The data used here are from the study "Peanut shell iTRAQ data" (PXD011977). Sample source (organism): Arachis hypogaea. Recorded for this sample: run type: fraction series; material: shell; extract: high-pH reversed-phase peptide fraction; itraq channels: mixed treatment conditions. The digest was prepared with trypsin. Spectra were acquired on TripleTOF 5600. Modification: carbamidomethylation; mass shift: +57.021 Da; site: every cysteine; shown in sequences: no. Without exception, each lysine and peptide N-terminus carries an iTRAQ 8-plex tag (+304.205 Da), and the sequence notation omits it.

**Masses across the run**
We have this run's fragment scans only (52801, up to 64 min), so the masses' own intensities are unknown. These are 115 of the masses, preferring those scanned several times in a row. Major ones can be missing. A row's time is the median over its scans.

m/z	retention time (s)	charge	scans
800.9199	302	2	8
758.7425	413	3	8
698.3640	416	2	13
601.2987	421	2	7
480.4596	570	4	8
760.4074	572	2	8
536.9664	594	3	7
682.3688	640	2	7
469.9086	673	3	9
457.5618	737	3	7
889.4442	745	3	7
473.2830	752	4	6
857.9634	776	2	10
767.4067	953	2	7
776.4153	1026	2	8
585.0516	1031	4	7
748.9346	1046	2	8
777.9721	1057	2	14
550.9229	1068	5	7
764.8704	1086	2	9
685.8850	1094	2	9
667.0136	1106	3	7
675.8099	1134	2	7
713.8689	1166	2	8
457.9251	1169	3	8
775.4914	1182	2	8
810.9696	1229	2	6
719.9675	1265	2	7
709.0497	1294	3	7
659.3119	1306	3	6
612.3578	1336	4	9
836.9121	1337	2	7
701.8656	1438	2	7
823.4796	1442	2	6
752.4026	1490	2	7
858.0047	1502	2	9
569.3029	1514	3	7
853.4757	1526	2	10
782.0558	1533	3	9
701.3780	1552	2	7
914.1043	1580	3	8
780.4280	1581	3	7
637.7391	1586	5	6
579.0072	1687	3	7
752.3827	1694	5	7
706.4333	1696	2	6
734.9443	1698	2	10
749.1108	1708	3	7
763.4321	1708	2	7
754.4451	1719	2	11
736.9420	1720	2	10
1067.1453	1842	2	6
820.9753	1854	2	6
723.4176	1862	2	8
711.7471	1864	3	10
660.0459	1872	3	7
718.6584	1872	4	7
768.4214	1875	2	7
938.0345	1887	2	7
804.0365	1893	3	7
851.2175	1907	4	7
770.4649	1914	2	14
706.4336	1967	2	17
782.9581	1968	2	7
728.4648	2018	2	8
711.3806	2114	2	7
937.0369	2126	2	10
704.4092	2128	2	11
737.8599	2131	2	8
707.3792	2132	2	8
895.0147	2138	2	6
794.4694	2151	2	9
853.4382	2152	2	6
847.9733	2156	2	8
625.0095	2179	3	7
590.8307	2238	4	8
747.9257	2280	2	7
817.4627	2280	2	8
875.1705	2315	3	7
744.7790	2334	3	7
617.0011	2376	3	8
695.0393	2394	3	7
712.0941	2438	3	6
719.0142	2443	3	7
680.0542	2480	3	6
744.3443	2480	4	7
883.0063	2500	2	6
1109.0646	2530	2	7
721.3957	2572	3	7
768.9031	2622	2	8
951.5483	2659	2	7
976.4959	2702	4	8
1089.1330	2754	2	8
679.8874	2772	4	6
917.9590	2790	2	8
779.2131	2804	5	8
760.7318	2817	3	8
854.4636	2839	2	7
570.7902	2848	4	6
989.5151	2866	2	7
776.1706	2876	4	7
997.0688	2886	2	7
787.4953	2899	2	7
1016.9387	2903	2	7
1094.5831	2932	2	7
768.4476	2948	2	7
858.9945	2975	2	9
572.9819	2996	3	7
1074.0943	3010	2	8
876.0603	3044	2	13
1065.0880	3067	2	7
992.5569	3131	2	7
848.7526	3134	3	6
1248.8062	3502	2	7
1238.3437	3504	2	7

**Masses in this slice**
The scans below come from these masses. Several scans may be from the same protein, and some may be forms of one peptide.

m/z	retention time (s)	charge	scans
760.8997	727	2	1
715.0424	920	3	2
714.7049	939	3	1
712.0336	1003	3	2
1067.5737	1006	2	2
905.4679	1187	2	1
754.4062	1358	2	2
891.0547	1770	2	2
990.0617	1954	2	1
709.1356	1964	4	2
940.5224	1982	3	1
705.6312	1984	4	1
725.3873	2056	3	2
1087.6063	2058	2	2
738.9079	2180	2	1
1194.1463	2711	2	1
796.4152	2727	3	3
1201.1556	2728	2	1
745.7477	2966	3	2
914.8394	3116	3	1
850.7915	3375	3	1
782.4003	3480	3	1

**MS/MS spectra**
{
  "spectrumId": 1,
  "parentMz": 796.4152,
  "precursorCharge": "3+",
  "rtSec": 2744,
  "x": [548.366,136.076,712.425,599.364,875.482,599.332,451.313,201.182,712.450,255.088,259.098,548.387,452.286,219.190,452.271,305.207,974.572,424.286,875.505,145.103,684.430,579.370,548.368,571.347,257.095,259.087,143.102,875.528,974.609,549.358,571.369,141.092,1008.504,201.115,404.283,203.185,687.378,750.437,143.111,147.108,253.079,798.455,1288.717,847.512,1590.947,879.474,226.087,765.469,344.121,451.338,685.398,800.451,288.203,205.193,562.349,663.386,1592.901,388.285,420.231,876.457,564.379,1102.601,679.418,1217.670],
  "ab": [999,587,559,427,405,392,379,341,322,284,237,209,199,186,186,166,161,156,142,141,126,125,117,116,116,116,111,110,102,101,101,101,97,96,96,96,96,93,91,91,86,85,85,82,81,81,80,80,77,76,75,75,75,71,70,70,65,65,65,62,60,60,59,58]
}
Match: FFIYVQNYEESDPK (confidence 99%)
From: Guanosine nucleotide diphosphate dissociation inhibitor (Ahy_A03g010704, A0A445DN92)
Labelled peaks: 451.313 = y1 +K, 548.368 = y2 +P, 663.386 = y3 +D, 750.437 = y4 +S, 879.474 = y5 +E, 1008.504 = y6 +E, 452.286 = b1 +F, 712.425 = b3 +FI, 875.505 = b4 +Y, 974.572 = b5 +V, 424.286 = a1, 571.347 = a2, 684.430 = a3, 136.076 = immonium Y

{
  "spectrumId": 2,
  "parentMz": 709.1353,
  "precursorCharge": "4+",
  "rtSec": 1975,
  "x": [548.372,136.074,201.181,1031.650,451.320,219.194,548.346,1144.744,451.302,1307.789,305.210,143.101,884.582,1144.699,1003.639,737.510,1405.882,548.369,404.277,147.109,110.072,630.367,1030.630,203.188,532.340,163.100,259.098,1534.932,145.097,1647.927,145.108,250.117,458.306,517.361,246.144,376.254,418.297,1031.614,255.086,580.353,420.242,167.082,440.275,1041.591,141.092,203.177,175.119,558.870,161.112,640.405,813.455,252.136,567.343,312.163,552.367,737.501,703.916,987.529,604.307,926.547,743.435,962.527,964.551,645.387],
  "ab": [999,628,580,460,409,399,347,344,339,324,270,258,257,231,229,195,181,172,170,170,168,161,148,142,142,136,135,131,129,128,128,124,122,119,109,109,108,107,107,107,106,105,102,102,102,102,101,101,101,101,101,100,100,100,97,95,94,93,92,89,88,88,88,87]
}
Match: KFFIYVQNYEETDPK (confidence 99%)
From: a variant or close relative of Guanosine nucleotide diphosphate dissociation inhibitor (Ahy_A03g010704, A0A445DN92)
Labelled peaks: 451.320 = y1 +K, 548.372 = y2 +P, 737.510 = b1 +K, 884.582 = b2 +F, 1031.650 = b3 +F, 1144.744 = b4 +I, 1307.789 = b5 +Y, 1534.932 = b7 +VQ, 645.387 = y3-H2O, 962.527 = b10-NH3^2+, 1003.639 = a3, 136.074 = immonium Y

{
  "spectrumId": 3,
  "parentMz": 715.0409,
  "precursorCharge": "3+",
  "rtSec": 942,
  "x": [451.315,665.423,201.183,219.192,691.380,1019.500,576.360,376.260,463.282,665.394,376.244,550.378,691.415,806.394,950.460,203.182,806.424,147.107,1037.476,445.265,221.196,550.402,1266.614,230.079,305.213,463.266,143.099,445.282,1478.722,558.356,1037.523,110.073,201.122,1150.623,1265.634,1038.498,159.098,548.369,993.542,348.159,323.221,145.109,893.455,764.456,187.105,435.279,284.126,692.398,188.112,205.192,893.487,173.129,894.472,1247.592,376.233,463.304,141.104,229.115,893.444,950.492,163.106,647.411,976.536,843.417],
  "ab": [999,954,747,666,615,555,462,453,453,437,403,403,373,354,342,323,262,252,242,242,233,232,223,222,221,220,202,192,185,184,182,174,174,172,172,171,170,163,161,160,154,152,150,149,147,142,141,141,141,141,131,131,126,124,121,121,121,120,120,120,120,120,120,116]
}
Match: ASIDN[+0.9840]SGSIDNVDVK (confidence 99%)
From: Oxysterol-binding protein (Ahy_B03g068376, A0A445A9I3)
Labelled peaks: 451.315 = y1 +K, 550.378 = y2 +V, 665.423 = y3 +D, 993.542 = y6 +DNV, 376.244 = b1 +A, 463.282 = b2 +S, 576.360 = b3 +I, 691.380 = b4 +D, 806.424 = b5 +N[+0.9840], 893.455 = b6 +S, 950.460 = b7 +G, 1037.523 = b8 +S, 1265.634 = b10 +ID, 1478.722 = b12 +NV, 647.411 = y3-H2O, 976.536 = y6-NH3, 445.265 = b2-H2O, 558.356 = b3-H2O, 1019.500 = b8-H2O, 1247.592 = b10-H2O, 435.279 = a2, 548.369 = a3, 173.129 = internal SI-CO, 201.122 = internal SI, 229.115 = internal ID, 305.213 = tag ion

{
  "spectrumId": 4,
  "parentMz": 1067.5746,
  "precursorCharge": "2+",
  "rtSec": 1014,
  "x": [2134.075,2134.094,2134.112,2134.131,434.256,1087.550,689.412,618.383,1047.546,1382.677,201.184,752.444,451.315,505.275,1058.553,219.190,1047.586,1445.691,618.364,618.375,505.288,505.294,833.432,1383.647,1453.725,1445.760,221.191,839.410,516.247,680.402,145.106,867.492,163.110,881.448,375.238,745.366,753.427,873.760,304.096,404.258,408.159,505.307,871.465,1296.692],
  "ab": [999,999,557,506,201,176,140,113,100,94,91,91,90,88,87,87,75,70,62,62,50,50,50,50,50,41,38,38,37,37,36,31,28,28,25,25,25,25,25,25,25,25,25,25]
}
Match: EAIASGVDGYDAETK (confidence 99%)
From: Protein TIC110 (Ahy_B07g087254, A0A444YBN6)
Labelled peaks: 451.315 = y1 +K, 752.444 = y4 +AET, 1087.550 = y7 +GYD, 1445.691 = y11, 434.256 = b1 +E, 505.294 = b2 +A, 618.375 = b3 +I, 689.412 = b4 +A, 1047.546 = b8, 1382.677 = b11 +GYD, 1453.725 = b12 +A, 1058.553 = prec-H2O^2+, 2134.112 = prec

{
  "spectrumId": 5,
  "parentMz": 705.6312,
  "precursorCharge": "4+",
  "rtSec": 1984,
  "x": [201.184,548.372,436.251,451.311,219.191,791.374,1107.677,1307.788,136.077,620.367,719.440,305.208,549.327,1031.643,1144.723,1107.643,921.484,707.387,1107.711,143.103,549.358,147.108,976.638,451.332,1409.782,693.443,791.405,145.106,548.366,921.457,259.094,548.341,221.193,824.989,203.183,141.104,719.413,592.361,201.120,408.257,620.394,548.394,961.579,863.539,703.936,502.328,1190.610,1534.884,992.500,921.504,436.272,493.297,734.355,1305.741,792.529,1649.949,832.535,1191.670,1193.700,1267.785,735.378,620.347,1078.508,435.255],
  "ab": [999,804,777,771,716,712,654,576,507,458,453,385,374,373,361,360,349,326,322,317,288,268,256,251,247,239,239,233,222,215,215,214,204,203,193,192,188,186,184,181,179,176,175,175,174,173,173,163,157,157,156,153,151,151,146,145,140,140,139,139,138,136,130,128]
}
Against scan 1, this peptide measures about 432.27 Da heavier. Shared peaks include scan 1's y1 and y2. Shifted by that mass: scan 1's b4 to 1307.788 (b5 here).
Match: KFFIYVQNYEESDPK (confidence 99%)
From: Guanosine nucleotide diphosphate dissociation inhibitor (Ahy_A03g010704, A0A445DN92)
Labelled peaks: 451.311 = y1 +K, 548.372 = y2 +P, 1031.643 = b3 +KFF, 1144.723 = b4 +I, 1307.788 = b5 +Y, 703.936 = b6^2+ +V, 1534.884 = b7 +Q, 824.989 = b8^2+ +N, 136.077 = immonium Y
Probably co-isolated: STVDVDLSSLGGGMNISR (3+), giving 592.361 = b3, 707.387 = b4, 734.355 = y7, 791.374 = y8, 921.484 = b6

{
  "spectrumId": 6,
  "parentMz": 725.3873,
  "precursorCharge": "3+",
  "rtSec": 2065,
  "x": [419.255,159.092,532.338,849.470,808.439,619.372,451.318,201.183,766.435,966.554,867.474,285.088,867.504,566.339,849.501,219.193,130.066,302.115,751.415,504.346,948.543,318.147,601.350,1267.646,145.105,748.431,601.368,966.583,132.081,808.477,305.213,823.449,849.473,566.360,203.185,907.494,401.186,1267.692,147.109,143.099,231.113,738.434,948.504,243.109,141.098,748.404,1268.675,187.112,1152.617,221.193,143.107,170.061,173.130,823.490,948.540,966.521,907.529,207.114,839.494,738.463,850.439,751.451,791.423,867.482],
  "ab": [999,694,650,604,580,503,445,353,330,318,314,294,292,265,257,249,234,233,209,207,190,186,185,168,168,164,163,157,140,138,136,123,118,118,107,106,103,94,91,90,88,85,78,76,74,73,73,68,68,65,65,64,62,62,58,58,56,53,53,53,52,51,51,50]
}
Match: NISFTVWDVGGQDK (confidence 99%)
From: ADP-ribosylation factor (Ahy_B09g096084, A0A444XI55)
Labelled peaks: 451.318 = y1 +K, 566.339 = y2 +D, 751.415 = y4 +GQ, 808.439 = y5 +G, 907.529 = y6 +V, 419.255 = b1 +N, 532.338 = b2 +I, 619.372 = b3 +S, 766.435 = b4 +F, 867.482 = b5 +T, 966.554 = b6 +V, 1152.617 = b7 +W, 1267.646 = b8 +D, 791.423 = y5-NH3, 601.368 = b3-H2O, 748.431 = b4-H2O, 849.473 = b5-H2O, 948.543 = b6-H2O, 504.346 = a2, 243.109 = internal GGQ, 159.092 = immonium W, 305.213 = tag ion

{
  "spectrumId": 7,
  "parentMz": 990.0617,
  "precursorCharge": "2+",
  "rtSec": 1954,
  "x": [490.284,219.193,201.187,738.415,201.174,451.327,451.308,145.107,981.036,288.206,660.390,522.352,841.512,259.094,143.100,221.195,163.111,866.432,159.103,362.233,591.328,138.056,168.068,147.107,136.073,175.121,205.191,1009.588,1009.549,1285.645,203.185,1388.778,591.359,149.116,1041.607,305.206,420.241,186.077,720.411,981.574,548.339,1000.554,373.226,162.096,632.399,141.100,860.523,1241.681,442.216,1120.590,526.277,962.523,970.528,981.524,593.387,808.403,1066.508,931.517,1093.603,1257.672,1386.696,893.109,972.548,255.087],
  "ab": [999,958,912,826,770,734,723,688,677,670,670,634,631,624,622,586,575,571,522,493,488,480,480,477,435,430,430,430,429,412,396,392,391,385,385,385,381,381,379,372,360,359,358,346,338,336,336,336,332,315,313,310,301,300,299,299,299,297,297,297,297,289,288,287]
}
Match: GQTFSLAEFTAAK (confidence 99%)
From: Magnesium transporter (Ahy_A03g016453, A0A445E3B7)
Labelled peaks: 451.308 = y1 +K, 522.352 = y2 +A, 593.387 = y3 +A, 841.512 = y5 +FT, 970.528 = y6 +E, 1041.607 = y7 +A, 1241.681 = y9 +SL, 1388.778 = y10 +F, 362.233 = b1 +G, 490.284 = b2 +Q, 591.328 = b3 +T, 738.415 = b4 +F, 1009.549 = b7 +SLA, 1285.645 = b9 +EF, 1386.696 = b10 +T, 720.411 = b4-H2O, 808.403 = b5-NH3, 1120.590 = b8-H2O, 1257.672 = a9, 981.036 = prec-H2O^2+, 981.524 = prec-NH3^2+

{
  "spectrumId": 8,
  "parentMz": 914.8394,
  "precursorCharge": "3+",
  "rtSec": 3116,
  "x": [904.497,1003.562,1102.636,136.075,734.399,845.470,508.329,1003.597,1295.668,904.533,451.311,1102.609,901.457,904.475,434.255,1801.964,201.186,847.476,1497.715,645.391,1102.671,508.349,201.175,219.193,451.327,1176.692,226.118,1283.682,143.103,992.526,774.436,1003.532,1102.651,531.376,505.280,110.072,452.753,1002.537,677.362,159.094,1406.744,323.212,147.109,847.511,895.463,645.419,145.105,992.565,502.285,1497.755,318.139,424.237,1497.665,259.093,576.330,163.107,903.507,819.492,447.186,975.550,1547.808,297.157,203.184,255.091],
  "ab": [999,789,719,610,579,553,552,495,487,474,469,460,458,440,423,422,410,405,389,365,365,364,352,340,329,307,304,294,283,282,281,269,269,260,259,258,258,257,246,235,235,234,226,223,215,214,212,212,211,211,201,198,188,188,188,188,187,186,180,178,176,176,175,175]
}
Match: EAATGLGVVYATEALFAEHGK (confidence 99%)
From: a variant or close relative of Glutamate dehydrogenase (Ahy_A06g029260, A0A445CSV5)
Labelled peaks: 451.311 = y1 +K, 508.349 = y2 +G, 645.391 = y3 +H, 774.436 = y4 +E, 845.470 = y5 +A, 992.565 = y6 +F, 1406.744 = y10, 434.255 = b1 +E, 505.280 = b2 +A, 576.330 = b3 +A, 677.362 = b4 +T, 734.399 = b5 +G, 847.476 = b6 +L, 904.497 = b7 +G, 1003.562 = b8 +V, 1102.636 = b9 +V, 110.072 = immonium H, 136.075 = immonium Y

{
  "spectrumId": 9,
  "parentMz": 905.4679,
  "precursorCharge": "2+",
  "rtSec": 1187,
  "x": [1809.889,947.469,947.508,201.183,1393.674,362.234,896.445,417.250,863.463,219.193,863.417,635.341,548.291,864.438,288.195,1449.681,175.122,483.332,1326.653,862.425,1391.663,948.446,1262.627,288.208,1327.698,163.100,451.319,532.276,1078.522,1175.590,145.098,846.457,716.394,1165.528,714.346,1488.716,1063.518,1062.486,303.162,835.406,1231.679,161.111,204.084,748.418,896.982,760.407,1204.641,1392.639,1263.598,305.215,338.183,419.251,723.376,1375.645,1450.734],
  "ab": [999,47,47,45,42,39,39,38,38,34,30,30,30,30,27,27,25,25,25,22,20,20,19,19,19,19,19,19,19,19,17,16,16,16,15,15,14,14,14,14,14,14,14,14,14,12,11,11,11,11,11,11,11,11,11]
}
Match: GGESIDTNSLDELR (confidence 99%)
From: Single-stranded DNA-binding protein (Ahy_A02g007483, A0A445ED05)
Labelled peaks: 175.122 = y1 +R, 288.208 = y2 +L, 417.250 = y3 +E, 532.276 = y4 +D, 947.469 = y8, 1062.486 = y9 +D, 1175.590 = y10 +I, 1262.627 = y11 +S, 1391.663 = y12 +E, 362.234 = b1 +G, 419.251 = b2 +G, 548.291 = b3 +E, 635.341 = b4 +S, 748.418 = b5 +I, 1078.522 = b8 +DTN, 1393.674 = b11 +SLD, 1375.645 = b11-H2O, 896.445 = prec-H2O^2+, 305.215 = tag ion

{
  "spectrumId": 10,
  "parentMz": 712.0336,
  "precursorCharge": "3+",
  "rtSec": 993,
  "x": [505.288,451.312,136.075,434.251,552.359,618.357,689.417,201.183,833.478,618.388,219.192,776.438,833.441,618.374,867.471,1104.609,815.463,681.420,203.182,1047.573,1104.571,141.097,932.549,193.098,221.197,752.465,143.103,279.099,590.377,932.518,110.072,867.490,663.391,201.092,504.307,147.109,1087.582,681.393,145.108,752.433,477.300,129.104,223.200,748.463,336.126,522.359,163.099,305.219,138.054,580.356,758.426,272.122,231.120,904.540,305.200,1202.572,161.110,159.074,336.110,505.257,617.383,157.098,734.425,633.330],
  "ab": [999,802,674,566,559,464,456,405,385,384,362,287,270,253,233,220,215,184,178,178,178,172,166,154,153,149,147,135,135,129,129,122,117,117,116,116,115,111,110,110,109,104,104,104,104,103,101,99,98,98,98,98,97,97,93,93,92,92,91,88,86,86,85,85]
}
The same neutral mass as scan 4, in a different charge state and at about the same time. The peaks in common include scan 4's b1, b2, b3, b4, y1 and y4.
Match: EAIASGVDGYDAETK (confidence 99%)
From: Protein TIC110 (Ahy_B07g087254, A0A444YBN6)
Labelled peaks: 451.312 = y1 +K, 552.359 = y2 +T, 681.420 = y3 +E, 752.433 = y4 +A, 867.471 = y5 +D, 1202.572 = y8 +DGY, 434.251 = b1 +E, 505.288 = b2 +A, 618.374 = b3 +I, 689.417 = b4 +A, 776.438 = b5 +S, 833.478 = b6 +G, 932.549 = b7 +V, 1047.573 = b8 +D, 1104.571 = b9 +G, 663.391 = y3-H2O, 734.425 = y4-H2O, 758.426 = b5-H2O, 815.463 = b6-H2O, 477.300 = a2, 590.377 = a3, 159.074 = internal AS, 272.122 = internal GVD, 136.075 = immonium Y

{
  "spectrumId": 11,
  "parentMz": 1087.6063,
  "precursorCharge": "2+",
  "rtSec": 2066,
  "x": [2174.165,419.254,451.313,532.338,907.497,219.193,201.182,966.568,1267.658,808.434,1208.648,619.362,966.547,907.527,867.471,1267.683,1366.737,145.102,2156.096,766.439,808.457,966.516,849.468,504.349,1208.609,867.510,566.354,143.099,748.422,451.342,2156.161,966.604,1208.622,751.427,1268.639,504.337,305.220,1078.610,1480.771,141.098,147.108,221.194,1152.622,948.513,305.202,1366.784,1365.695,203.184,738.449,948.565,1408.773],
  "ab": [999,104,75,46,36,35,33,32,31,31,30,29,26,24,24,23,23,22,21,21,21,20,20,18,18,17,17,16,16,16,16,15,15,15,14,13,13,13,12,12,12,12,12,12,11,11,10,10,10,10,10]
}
The same neutral mass as scan 6, at another charge and at about the same time. Shared peaks include that scan's b5, b6, b7, b8, y1, y4, y5 and y6.
Match: NISFTVWDVGGQDK (confidence 99%)
From: ADP-ribosylation factor (Ahy_B09g096084, A0A444XI55)
Labelled peaks: 451.313 = y1 +K, 566.354 = y2 +D, 751.427 = y4 +GQ, 808.457 = y5 +G, 907.527 = y6 +V, 1208.622 = y8 +WD, 419.254 = b1 +N, 532.338 = b2 +I, 619.362 = b3 +S, 766.439 = b4 +F, 867.471 = b5 +T, 966.547 = b6 +V, 1152.622 = b7 +W, 1267.658 = b8 +D, 1366.737 = b9 +V, 1480.771 = b11 +GG, 748.422 = b4-H2O, 849.468 = b5-H2O, 504.349 = a2, 2174.165 = prec

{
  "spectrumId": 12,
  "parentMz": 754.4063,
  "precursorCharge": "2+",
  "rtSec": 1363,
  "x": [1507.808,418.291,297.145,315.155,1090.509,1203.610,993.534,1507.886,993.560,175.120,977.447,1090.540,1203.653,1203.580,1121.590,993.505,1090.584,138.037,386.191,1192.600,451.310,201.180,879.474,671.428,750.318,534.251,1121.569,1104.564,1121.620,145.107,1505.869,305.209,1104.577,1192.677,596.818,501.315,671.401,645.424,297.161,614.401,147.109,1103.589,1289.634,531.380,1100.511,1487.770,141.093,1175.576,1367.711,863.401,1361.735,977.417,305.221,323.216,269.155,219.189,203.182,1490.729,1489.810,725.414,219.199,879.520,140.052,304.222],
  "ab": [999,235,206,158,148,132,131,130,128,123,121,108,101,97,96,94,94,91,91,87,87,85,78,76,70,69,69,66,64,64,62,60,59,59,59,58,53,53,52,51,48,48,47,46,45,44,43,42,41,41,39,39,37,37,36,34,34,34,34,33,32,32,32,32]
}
Match: IINISENMNR (confidence 99%)
From: CBM20 domain-containing protein (Ahy_B02g061162, A0A445AKG0)
Labelled peaks: 175.120 = y1 +R, 534.251 = y4 +NMN, 750.318 = y6 +SE, 863.401 = y7 +I, 977.447 = y8 +N, 1090.540 = y9 +I, 418.291 = b1 +I, 531.380 = b2 +I, 645.424 = b3 +N

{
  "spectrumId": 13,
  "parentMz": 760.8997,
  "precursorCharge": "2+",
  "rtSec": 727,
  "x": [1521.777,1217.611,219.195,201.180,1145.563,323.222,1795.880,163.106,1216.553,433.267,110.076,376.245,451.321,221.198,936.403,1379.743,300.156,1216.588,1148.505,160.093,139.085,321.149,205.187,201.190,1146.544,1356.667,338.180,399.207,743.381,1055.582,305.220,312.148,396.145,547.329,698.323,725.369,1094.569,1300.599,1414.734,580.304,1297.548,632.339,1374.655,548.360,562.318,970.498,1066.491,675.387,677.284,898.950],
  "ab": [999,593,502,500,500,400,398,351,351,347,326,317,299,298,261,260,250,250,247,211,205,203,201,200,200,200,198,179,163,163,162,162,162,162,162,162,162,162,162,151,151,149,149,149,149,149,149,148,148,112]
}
Match: AGELHEEIYR (confidence 90%)
From: Protein TIC110 (Ahy_B07g087254, A0A444YBN6)
Labelled peaks: 338.180 = y2 +YR, 580.304 = y4 +EI, 1145.563 = y9, 376.245 = b1 +A, 433.267 = b2 +G, 562.318 = b3 +E, 675.387 = b4 +L, 321.149 = y2-NH3

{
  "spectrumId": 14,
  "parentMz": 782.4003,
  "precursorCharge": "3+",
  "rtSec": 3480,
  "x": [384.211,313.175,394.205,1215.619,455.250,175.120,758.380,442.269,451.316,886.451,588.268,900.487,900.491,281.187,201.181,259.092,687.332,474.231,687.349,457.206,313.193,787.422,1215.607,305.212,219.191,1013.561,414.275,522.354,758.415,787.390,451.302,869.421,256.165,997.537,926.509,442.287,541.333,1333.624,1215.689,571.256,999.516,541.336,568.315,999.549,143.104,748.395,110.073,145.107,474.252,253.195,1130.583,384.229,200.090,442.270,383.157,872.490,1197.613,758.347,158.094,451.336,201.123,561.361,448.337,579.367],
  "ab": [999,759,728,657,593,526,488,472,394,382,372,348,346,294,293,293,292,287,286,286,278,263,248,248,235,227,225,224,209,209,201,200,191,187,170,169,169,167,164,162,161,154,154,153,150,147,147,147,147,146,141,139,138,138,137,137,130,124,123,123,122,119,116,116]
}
Match: HVMDLLSDMLQAVNPSDR (confidence 99%)
From: VHS domain-containing protein (Ahy_B04g071339, A0A444ZKI5)
Labelled peaks: 175.120 = y1 +R, 474.231 = y4 +PSD, 588.268 = y5 +N, 687.349 = y6 +V, 758.380 = y7 +A, 886.451 = y8 +Q, 999.516 = y9 +L, 1130.583 = y10 +M, 442.270 = b1 +H, 541.336 = b2 +V, 787.422 = b4 +MD, 394.205 = b4^2+, 900.491 = b5 +L, 1013.561 = b6 +L, 1215.619 = b8 +SD, 158.094 = y1-NH3, 457.206 = y4-NH3, 571.256 = y5-NH3, 869.421 = y8-NH3, 1197.613 = b8-H2O, 414.275 = a1, 110.073 = immonium H, 305.212 = tag ion

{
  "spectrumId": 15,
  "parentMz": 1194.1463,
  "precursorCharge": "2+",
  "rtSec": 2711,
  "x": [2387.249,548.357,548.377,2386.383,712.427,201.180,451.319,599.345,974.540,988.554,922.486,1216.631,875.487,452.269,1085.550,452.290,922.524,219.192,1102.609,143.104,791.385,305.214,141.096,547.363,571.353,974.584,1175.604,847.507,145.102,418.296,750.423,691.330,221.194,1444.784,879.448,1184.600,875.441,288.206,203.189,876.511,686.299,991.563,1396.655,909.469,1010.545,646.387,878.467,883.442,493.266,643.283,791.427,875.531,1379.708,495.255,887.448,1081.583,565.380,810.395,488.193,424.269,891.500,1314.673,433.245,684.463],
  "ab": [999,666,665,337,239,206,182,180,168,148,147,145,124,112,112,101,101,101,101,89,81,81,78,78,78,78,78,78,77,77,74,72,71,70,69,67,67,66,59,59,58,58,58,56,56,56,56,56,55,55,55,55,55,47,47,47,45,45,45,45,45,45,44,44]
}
Same neutral mass as scan 1, at another charge. Shared peaks include that scan's b3, b4, y1, y2 and y4.
Match: FFIYVQNYEESDPK (confidence 99%)
From: Guanosine nucleotide diphosphate dissociation inhibitor (Ahy_A03g010704, A0A445DN92)
Labelled peaks: 451.319 = y1 +K, 548.377 = y2 +P, 750.423 = y4 +SD, 879.448 = y5 +E, 452.269 = b1 +F, 599.345 = b2 +F, 712.427 = b3 +I, 875.487 = b4 +Y, 974.540 = b5 +V, 1102.609 = b6 +Q, 1216.631 = b7 +N, 1379.708 = b8 +Y, 1396.655 = y9-NH3, 571.353 = a2

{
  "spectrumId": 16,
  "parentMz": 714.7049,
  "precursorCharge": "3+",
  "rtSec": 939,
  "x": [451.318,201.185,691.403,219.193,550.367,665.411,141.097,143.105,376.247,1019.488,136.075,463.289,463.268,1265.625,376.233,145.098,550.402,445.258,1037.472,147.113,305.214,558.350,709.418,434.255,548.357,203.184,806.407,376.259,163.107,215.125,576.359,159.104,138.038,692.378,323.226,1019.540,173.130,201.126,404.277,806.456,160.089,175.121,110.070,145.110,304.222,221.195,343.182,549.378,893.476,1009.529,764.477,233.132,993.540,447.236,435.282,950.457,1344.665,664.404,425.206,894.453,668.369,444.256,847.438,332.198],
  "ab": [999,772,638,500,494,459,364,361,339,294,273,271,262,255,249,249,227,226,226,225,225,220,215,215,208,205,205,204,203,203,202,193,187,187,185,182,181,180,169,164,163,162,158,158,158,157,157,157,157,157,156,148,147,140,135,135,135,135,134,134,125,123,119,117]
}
Compared with scan 3, this peptide measures about 1.01 Da lighter. Recurring here: scan 3's b1, b2, b3, y1, y3 and y6.
Match: ASIDNSGSIDNVDVK (confidence 98%)
From: Oxysterol-binding protein (Ahy_B03g068376, A0A445A9I3)
Labelled peaks: 451.318 = y1 +K, 665.411 = y3 +DV, 764.477 = y4 +V, 993.540 = y6 +DN, 376.247 = b1 +A, 463.289 = b2 +S, 576.359 = b3 +I, 691.403 = b4 +D, 558.350 = b3-H2O, 1019.488 = b8-NH3, 435.282 = a2, 548.357 = a3, 305.214 = tag ion

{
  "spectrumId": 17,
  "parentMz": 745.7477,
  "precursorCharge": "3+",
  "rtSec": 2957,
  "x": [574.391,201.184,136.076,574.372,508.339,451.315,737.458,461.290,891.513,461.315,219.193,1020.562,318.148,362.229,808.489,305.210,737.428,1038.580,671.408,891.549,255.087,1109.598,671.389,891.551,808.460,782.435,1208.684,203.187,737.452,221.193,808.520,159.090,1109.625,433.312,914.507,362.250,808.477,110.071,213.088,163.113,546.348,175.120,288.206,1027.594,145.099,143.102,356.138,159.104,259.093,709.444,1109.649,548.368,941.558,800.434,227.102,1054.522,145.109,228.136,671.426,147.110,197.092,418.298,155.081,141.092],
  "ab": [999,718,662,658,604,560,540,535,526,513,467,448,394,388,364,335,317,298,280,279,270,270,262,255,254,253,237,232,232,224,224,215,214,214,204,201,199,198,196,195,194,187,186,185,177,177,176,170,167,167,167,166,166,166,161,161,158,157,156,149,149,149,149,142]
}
Match: GVLYATEAVLNEYGK (confidence 99%)
From: Glutamate dehydrogenase (Ahy_A06g029260, A0A445CSV5)
Labelled peaks: 451.315 = y1 +K, 508.339 = y2 +G, 671.408 = y3 +Y, 800.434 = y4 +E, 362.229 = b1 +G, 574.391 = b3 +VL, 737.452 = b4 +Y, 808.489 = b5 +A, 1038.580 = b7 +TE, 1109.625 = b8 +A, 1208.684 = b9 +V, 782.435 = y4-H2O, 891.513 = b6-H2O, 1020.562 = b7-H2O, 433.312 = a2, 136.076 = immonium Y

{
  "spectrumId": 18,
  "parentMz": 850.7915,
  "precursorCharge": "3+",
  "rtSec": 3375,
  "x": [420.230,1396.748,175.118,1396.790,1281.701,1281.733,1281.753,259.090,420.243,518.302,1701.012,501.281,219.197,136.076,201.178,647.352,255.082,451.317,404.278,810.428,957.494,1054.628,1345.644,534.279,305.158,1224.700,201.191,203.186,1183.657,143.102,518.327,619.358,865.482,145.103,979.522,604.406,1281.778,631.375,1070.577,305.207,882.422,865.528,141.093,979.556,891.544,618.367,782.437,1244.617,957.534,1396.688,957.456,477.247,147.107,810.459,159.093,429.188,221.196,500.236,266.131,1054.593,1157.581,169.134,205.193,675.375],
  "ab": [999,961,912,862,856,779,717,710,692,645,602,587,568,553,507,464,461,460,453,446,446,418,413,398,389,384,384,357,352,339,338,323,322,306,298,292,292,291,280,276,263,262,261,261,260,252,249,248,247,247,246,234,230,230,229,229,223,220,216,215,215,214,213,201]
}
Match: VLSFNNLLTSFQHQIDVDR (confidence 90%)
From: a variant or close relative of Protein TIC110 (Ahy_B07g087254, A0A444YBN6)
Labelled peaks: 175.118 = y1 +R, 1157.581 = y9, 1244.617 = y10 +S, 1345.644 = y11 +T, 404.278 = b1 +V, 604.406 = b3 +LS, 979.556 = b6 +FNN

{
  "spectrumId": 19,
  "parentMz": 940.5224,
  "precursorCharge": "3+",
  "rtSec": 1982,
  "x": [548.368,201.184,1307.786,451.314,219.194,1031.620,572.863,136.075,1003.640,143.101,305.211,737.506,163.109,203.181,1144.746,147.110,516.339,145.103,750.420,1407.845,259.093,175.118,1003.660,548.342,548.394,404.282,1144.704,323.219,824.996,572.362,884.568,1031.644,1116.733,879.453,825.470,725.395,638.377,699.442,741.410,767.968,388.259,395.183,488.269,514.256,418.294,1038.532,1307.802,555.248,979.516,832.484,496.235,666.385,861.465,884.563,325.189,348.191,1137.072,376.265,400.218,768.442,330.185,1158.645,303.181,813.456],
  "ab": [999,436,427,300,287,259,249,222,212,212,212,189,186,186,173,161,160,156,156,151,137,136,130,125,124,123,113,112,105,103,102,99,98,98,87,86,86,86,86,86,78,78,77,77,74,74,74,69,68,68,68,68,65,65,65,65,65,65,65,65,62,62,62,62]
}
The same neutral mass as scan 5, at another charge and at about the same time. Recurring here: that scan's b3, b4, b5, b8^2+, y1 and y2.
Match: KFFIYVQNYEESDPK (confidence 99%)
From: Guanosine nucleotide diphosphate dissociation inhibitor (Ahy_A03g010704, A0A445DN92)
Labelled peaks: 451.314 = y1 +K, 548.368 = y2 +P, 750.420 = y4 +SD, 879.453 = y5 +E, 737.506 = b1 +K, 884.568 = b2 +F, 1031.644 = b3 +F, 516.339 = b3^2+, 1144.746 = b4 +I, 572.863 = b4^2+, 1307.802 = b5 +Y, 767.968 = b7^2+ +VQ, 824.996 = b8^2+ +N, 861.465 = y5-H2O, 1003.660 = a3, 1116.733 = a4, 136.075 = immonium Y, 305.211 = tag ion

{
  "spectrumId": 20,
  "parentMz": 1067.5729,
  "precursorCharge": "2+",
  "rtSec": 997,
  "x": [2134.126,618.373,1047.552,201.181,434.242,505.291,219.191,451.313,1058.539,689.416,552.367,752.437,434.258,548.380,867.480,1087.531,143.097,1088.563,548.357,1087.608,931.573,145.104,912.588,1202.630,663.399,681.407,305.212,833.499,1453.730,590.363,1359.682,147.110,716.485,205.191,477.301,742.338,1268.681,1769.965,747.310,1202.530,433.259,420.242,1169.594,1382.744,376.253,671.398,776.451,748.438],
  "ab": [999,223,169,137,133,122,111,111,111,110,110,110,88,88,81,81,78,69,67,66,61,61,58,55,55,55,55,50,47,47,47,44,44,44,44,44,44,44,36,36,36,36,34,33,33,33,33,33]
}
Same precursor as scan 4 and at about the same time. The peaks in common include scan 4's b1, b2, b3, b4, b8, b12, y1 and y4.
Match: EAIASGVDGYDAETK (confidence 99%)
From: Protein TIC110 (Ahy_B07g087254, A0A444YBN6)
Labelled peaks: 451.313 = y1 +K, 552.367 = y2 +T, 681.407 = y3 +E, 752.437 = y4 +A, 867.480 = y5 +D, 434.258 = b1 +E, 505.291 = b2 +A, 618.373 = b3 +I, 689.416 = b4 +A, 776.451 = b5 +S, 1047.552 = b8 +GVD, 1453.730 = b12, 663.399 = y3-H2O, 671.398 = b4-H2O, 477.301 = a2, 1058.539 = prec-H2O^2+, 305.212 = tag ion

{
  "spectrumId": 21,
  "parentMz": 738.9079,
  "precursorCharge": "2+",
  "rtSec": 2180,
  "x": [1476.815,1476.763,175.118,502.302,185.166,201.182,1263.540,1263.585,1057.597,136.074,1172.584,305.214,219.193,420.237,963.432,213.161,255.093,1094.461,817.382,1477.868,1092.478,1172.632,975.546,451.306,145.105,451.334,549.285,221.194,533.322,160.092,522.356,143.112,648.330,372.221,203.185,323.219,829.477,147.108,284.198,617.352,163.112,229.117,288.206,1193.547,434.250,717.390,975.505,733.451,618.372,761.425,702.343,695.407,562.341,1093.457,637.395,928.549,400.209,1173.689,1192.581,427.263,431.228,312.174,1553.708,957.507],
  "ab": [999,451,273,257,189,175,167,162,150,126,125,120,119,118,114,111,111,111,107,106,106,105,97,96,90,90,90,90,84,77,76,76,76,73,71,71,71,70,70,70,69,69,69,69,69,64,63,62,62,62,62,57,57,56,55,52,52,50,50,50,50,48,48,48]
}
Match: DEVIVDLVDR (confidence 99%)
From: VHS domain-containing protein (Ahy_B04g071339, A0A444ZKI5)
Labelled peaks: 175.118 = y1 +R, 502.302 = y4 +LVD, 829.477 = y7 +IVD, 928.549 = y8 +V, 1057.597 = y9 +E, 420.237 = b1 +D, 549.285 = b2 +E, 761.425 = b4 +VI, 975.546 = b6 +VD, 957.507 = b6-H2O, 305.214 = tag ion

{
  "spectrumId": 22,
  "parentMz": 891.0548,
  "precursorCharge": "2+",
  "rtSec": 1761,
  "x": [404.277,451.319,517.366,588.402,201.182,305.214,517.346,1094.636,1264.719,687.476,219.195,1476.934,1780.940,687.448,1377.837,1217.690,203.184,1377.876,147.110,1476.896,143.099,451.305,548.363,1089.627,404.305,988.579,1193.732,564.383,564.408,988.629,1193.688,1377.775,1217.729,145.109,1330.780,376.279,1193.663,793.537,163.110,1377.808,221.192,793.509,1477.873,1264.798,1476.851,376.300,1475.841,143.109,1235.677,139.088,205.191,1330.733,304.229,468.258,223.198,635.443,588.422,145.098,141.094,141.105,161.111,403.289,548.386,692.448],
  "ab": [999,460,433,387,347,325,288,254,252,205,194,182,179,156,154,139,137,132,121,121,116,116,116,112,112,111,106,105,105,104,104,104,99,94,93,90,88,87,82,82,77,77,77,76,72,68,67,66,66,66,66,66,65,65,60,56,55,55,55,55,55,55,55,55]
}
Match: VIAVSDVTGAIK (confidence 99%)
From: Glutamate dehydrogenase (Ahy_A06g029260, A0A445CSV5)
Labelled peaks: 451.319 = y1 +K, 564.408 = y2 +I, 635.443 = y3 +A, 692.448 = y4 +G, 793.509 = y5 +T, 1094.636 = y8 +SDV, 1193.688 = y9 +V, 1264.719 = y10 +A, 1377.837 = y11 +I, 404.277 = b1 +V, 517.366 = b2 +I, 588.402 = b3 +A, 687.476 = b4 +V, 988.579 = b7 +SDV, 1089.627 = b8 +T, 1217.690 = b10 +GA, 1330.780 = b11 +I, 376.279 = a1, 305.214 = tag ion

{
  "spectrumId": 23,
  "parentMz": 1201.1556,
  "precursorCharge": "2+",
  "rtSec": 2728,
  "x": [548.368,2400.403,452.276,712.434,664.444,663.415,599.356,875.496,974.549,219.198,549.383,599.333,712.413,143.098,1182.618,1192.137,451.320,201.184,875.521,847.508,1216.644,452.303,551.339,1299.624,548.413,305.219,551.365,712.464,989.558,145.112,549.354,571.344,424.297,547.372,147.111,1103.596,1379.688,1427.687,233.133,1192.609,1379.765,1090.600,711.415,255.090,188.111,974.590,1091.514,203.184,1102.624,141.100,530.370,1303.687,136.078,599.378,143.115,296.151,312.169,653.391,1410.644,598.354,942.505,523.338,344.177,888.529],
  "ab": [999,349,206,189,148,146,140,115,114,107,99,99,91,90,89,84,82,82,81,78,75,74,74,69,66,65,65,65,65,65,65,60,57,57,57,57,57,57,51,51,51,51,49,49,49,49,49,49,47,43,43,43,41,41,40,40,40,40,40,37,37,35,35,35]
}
Match: FFIYVQNYEETDPK (confidence 99%)
From: a variant or close relative of Guanosine nucleotide diphosphate dissociation inhibitor (Ahy_A03g010704, A0A445DN92)
Labelled peaks: 451.320 = y1 +K, 548.368 = y2 +P, 1299.624 = y8, 1427.687 = y9 +Q, 452.276 = b1 +F, 599.356 = b2 +F, 712.434 = b3 +I, 875.496 = b4 +Y, 974.549 = b5 +V, 1102.624 = b6 +Q, 1216.644 = b7 +N, 1410.644 = y9-NH3, 571.344 = a2, 1192.137 = prec-H2O^2+, 1192.609 = prec-NH3^2+, 136.078 = immonium Y

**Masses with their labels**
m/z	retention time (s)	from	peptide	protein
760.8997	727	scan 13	AGELHEEIYR	Protein TIC110 (A0A444YBN6)
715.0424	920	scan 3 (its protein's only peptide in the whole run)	ASIDN[+0.9840]SGSIDNVDVK	Oxysterol-binding protein (A0A445A9I3) (rests on one peptide)
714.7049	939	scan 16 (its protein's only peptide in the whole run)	ASIDNSGSIDNVDVK	Oxysterol-binding protein (A0A445A9I3) (rests on one peptide)
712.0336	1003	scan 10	EAIASGVDGYDAETK	Protein TIC110 (A0A444YBN6)
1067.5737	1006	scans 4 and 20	EAIASGVDGYDAETK	Protein TIC110 (A0A444YBN6)
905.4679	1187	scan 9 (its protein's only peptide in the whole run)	GGESIDTNSLDELR	Single-stranded DNA-binding protein (A0A445ED05) (rests on one peptide)
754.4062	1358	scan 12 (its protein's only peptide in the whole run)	IINISENMNR	CBM20 domain-containing protein (A0A445AKG0) (rests on one peptide)
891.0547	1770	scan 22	VIAVSDVTGAIK	Glutamate dehydrogenase (A0A445CSV5)
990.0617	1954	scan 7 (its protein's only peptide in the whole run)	GQTFSLAEFTAAK	Magnesium transporter (A0A445E3B7) (rests on one peptide)
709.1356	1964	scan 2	KFFIYVQNYEETDPK	a variant or close relative of Guanosine nucleotide diphosphate dissociation inhibitor (A0A445DN92)
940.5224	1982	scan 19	KFFIYVQNYEESDPK	Guanosine nucleotide diphosphate dissociation inhibitor (A0A445DN92)
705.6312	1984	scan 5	KFFIYVQNYEESDPK	Guanosine nucleotide diphosphate dissociation inhibitor (A0A445DN92)
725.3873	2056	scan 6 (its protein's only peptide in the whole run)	NISFTVWDVGGQDK	ADP-ribosylation factor (A0A444XI55) (rests on one peptide)
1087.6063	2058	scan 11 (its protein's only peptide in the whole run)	NISFTVWDVGGQDK	ADP-ribosylation factor (A0A444XI55) (rests on one peptide)
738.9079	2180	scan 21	DEVIVDLVDR	VHS domain-containing protein (A0A444ZKI5)
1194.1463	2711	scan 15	FFIYVQNYEESDPK	Guanosine nucleotide diphosphate dissociation inhibitor (A0A445DN92)
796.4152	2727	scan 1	FFIYVQNYEESDPK	Guanosine nucleotide diphosphate dissociation inhibitor (A0A445DN92)
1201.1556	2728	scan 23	FFIYVQNYEETDPK	a variant or close relative of Guanosine nucleotide diphosphate dissociation inhibitor (A0A445DN92)
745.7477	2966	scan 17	GVLYATEAVLNEYGK	Glutamate dehydrogenase (A0A445CSV5)
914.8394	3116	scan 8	EAATGLGVVYATEALFAEHGK	a variant or close relative of Glutamate dehydrogenase (A0A445CSV5)
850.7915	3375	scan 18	VLSFNNLLTSFQHQIDVDR	a variant or close relative of Protein TIC110 (A0A444YBN6)
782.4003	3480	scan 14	HVMDLLSDMLQAVNPSDR	VHS domain-containing protein (A0A444ZKI5)

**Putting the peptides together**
- Scans 1, 2, 5, 15, 19 and 23: 4 peptides of Guanosine nucleotide diphosphate dissociation inhibitor (Ahy_A03g010704, A0A445DN92) or of its close relatives.
- Scans 4, 10, 13, 18 and 20: 3 peptides of Protein TIC110 (Ahy_B07g087254, A0A444YBN6) or of its close relatives.
- Scans 8, 17 and 22: 3 peptides of Glutamate dehydrogenase (Ahy_A06g029260, A0A445CSV5) or of its close relatives.
- Scans 14 and 21: 2 peptides of VHS domain-containing protein (Ahy_B04g071339, A0A444ZKI5). These scans cover residues 219-236 and 241-250 of its 762 residues.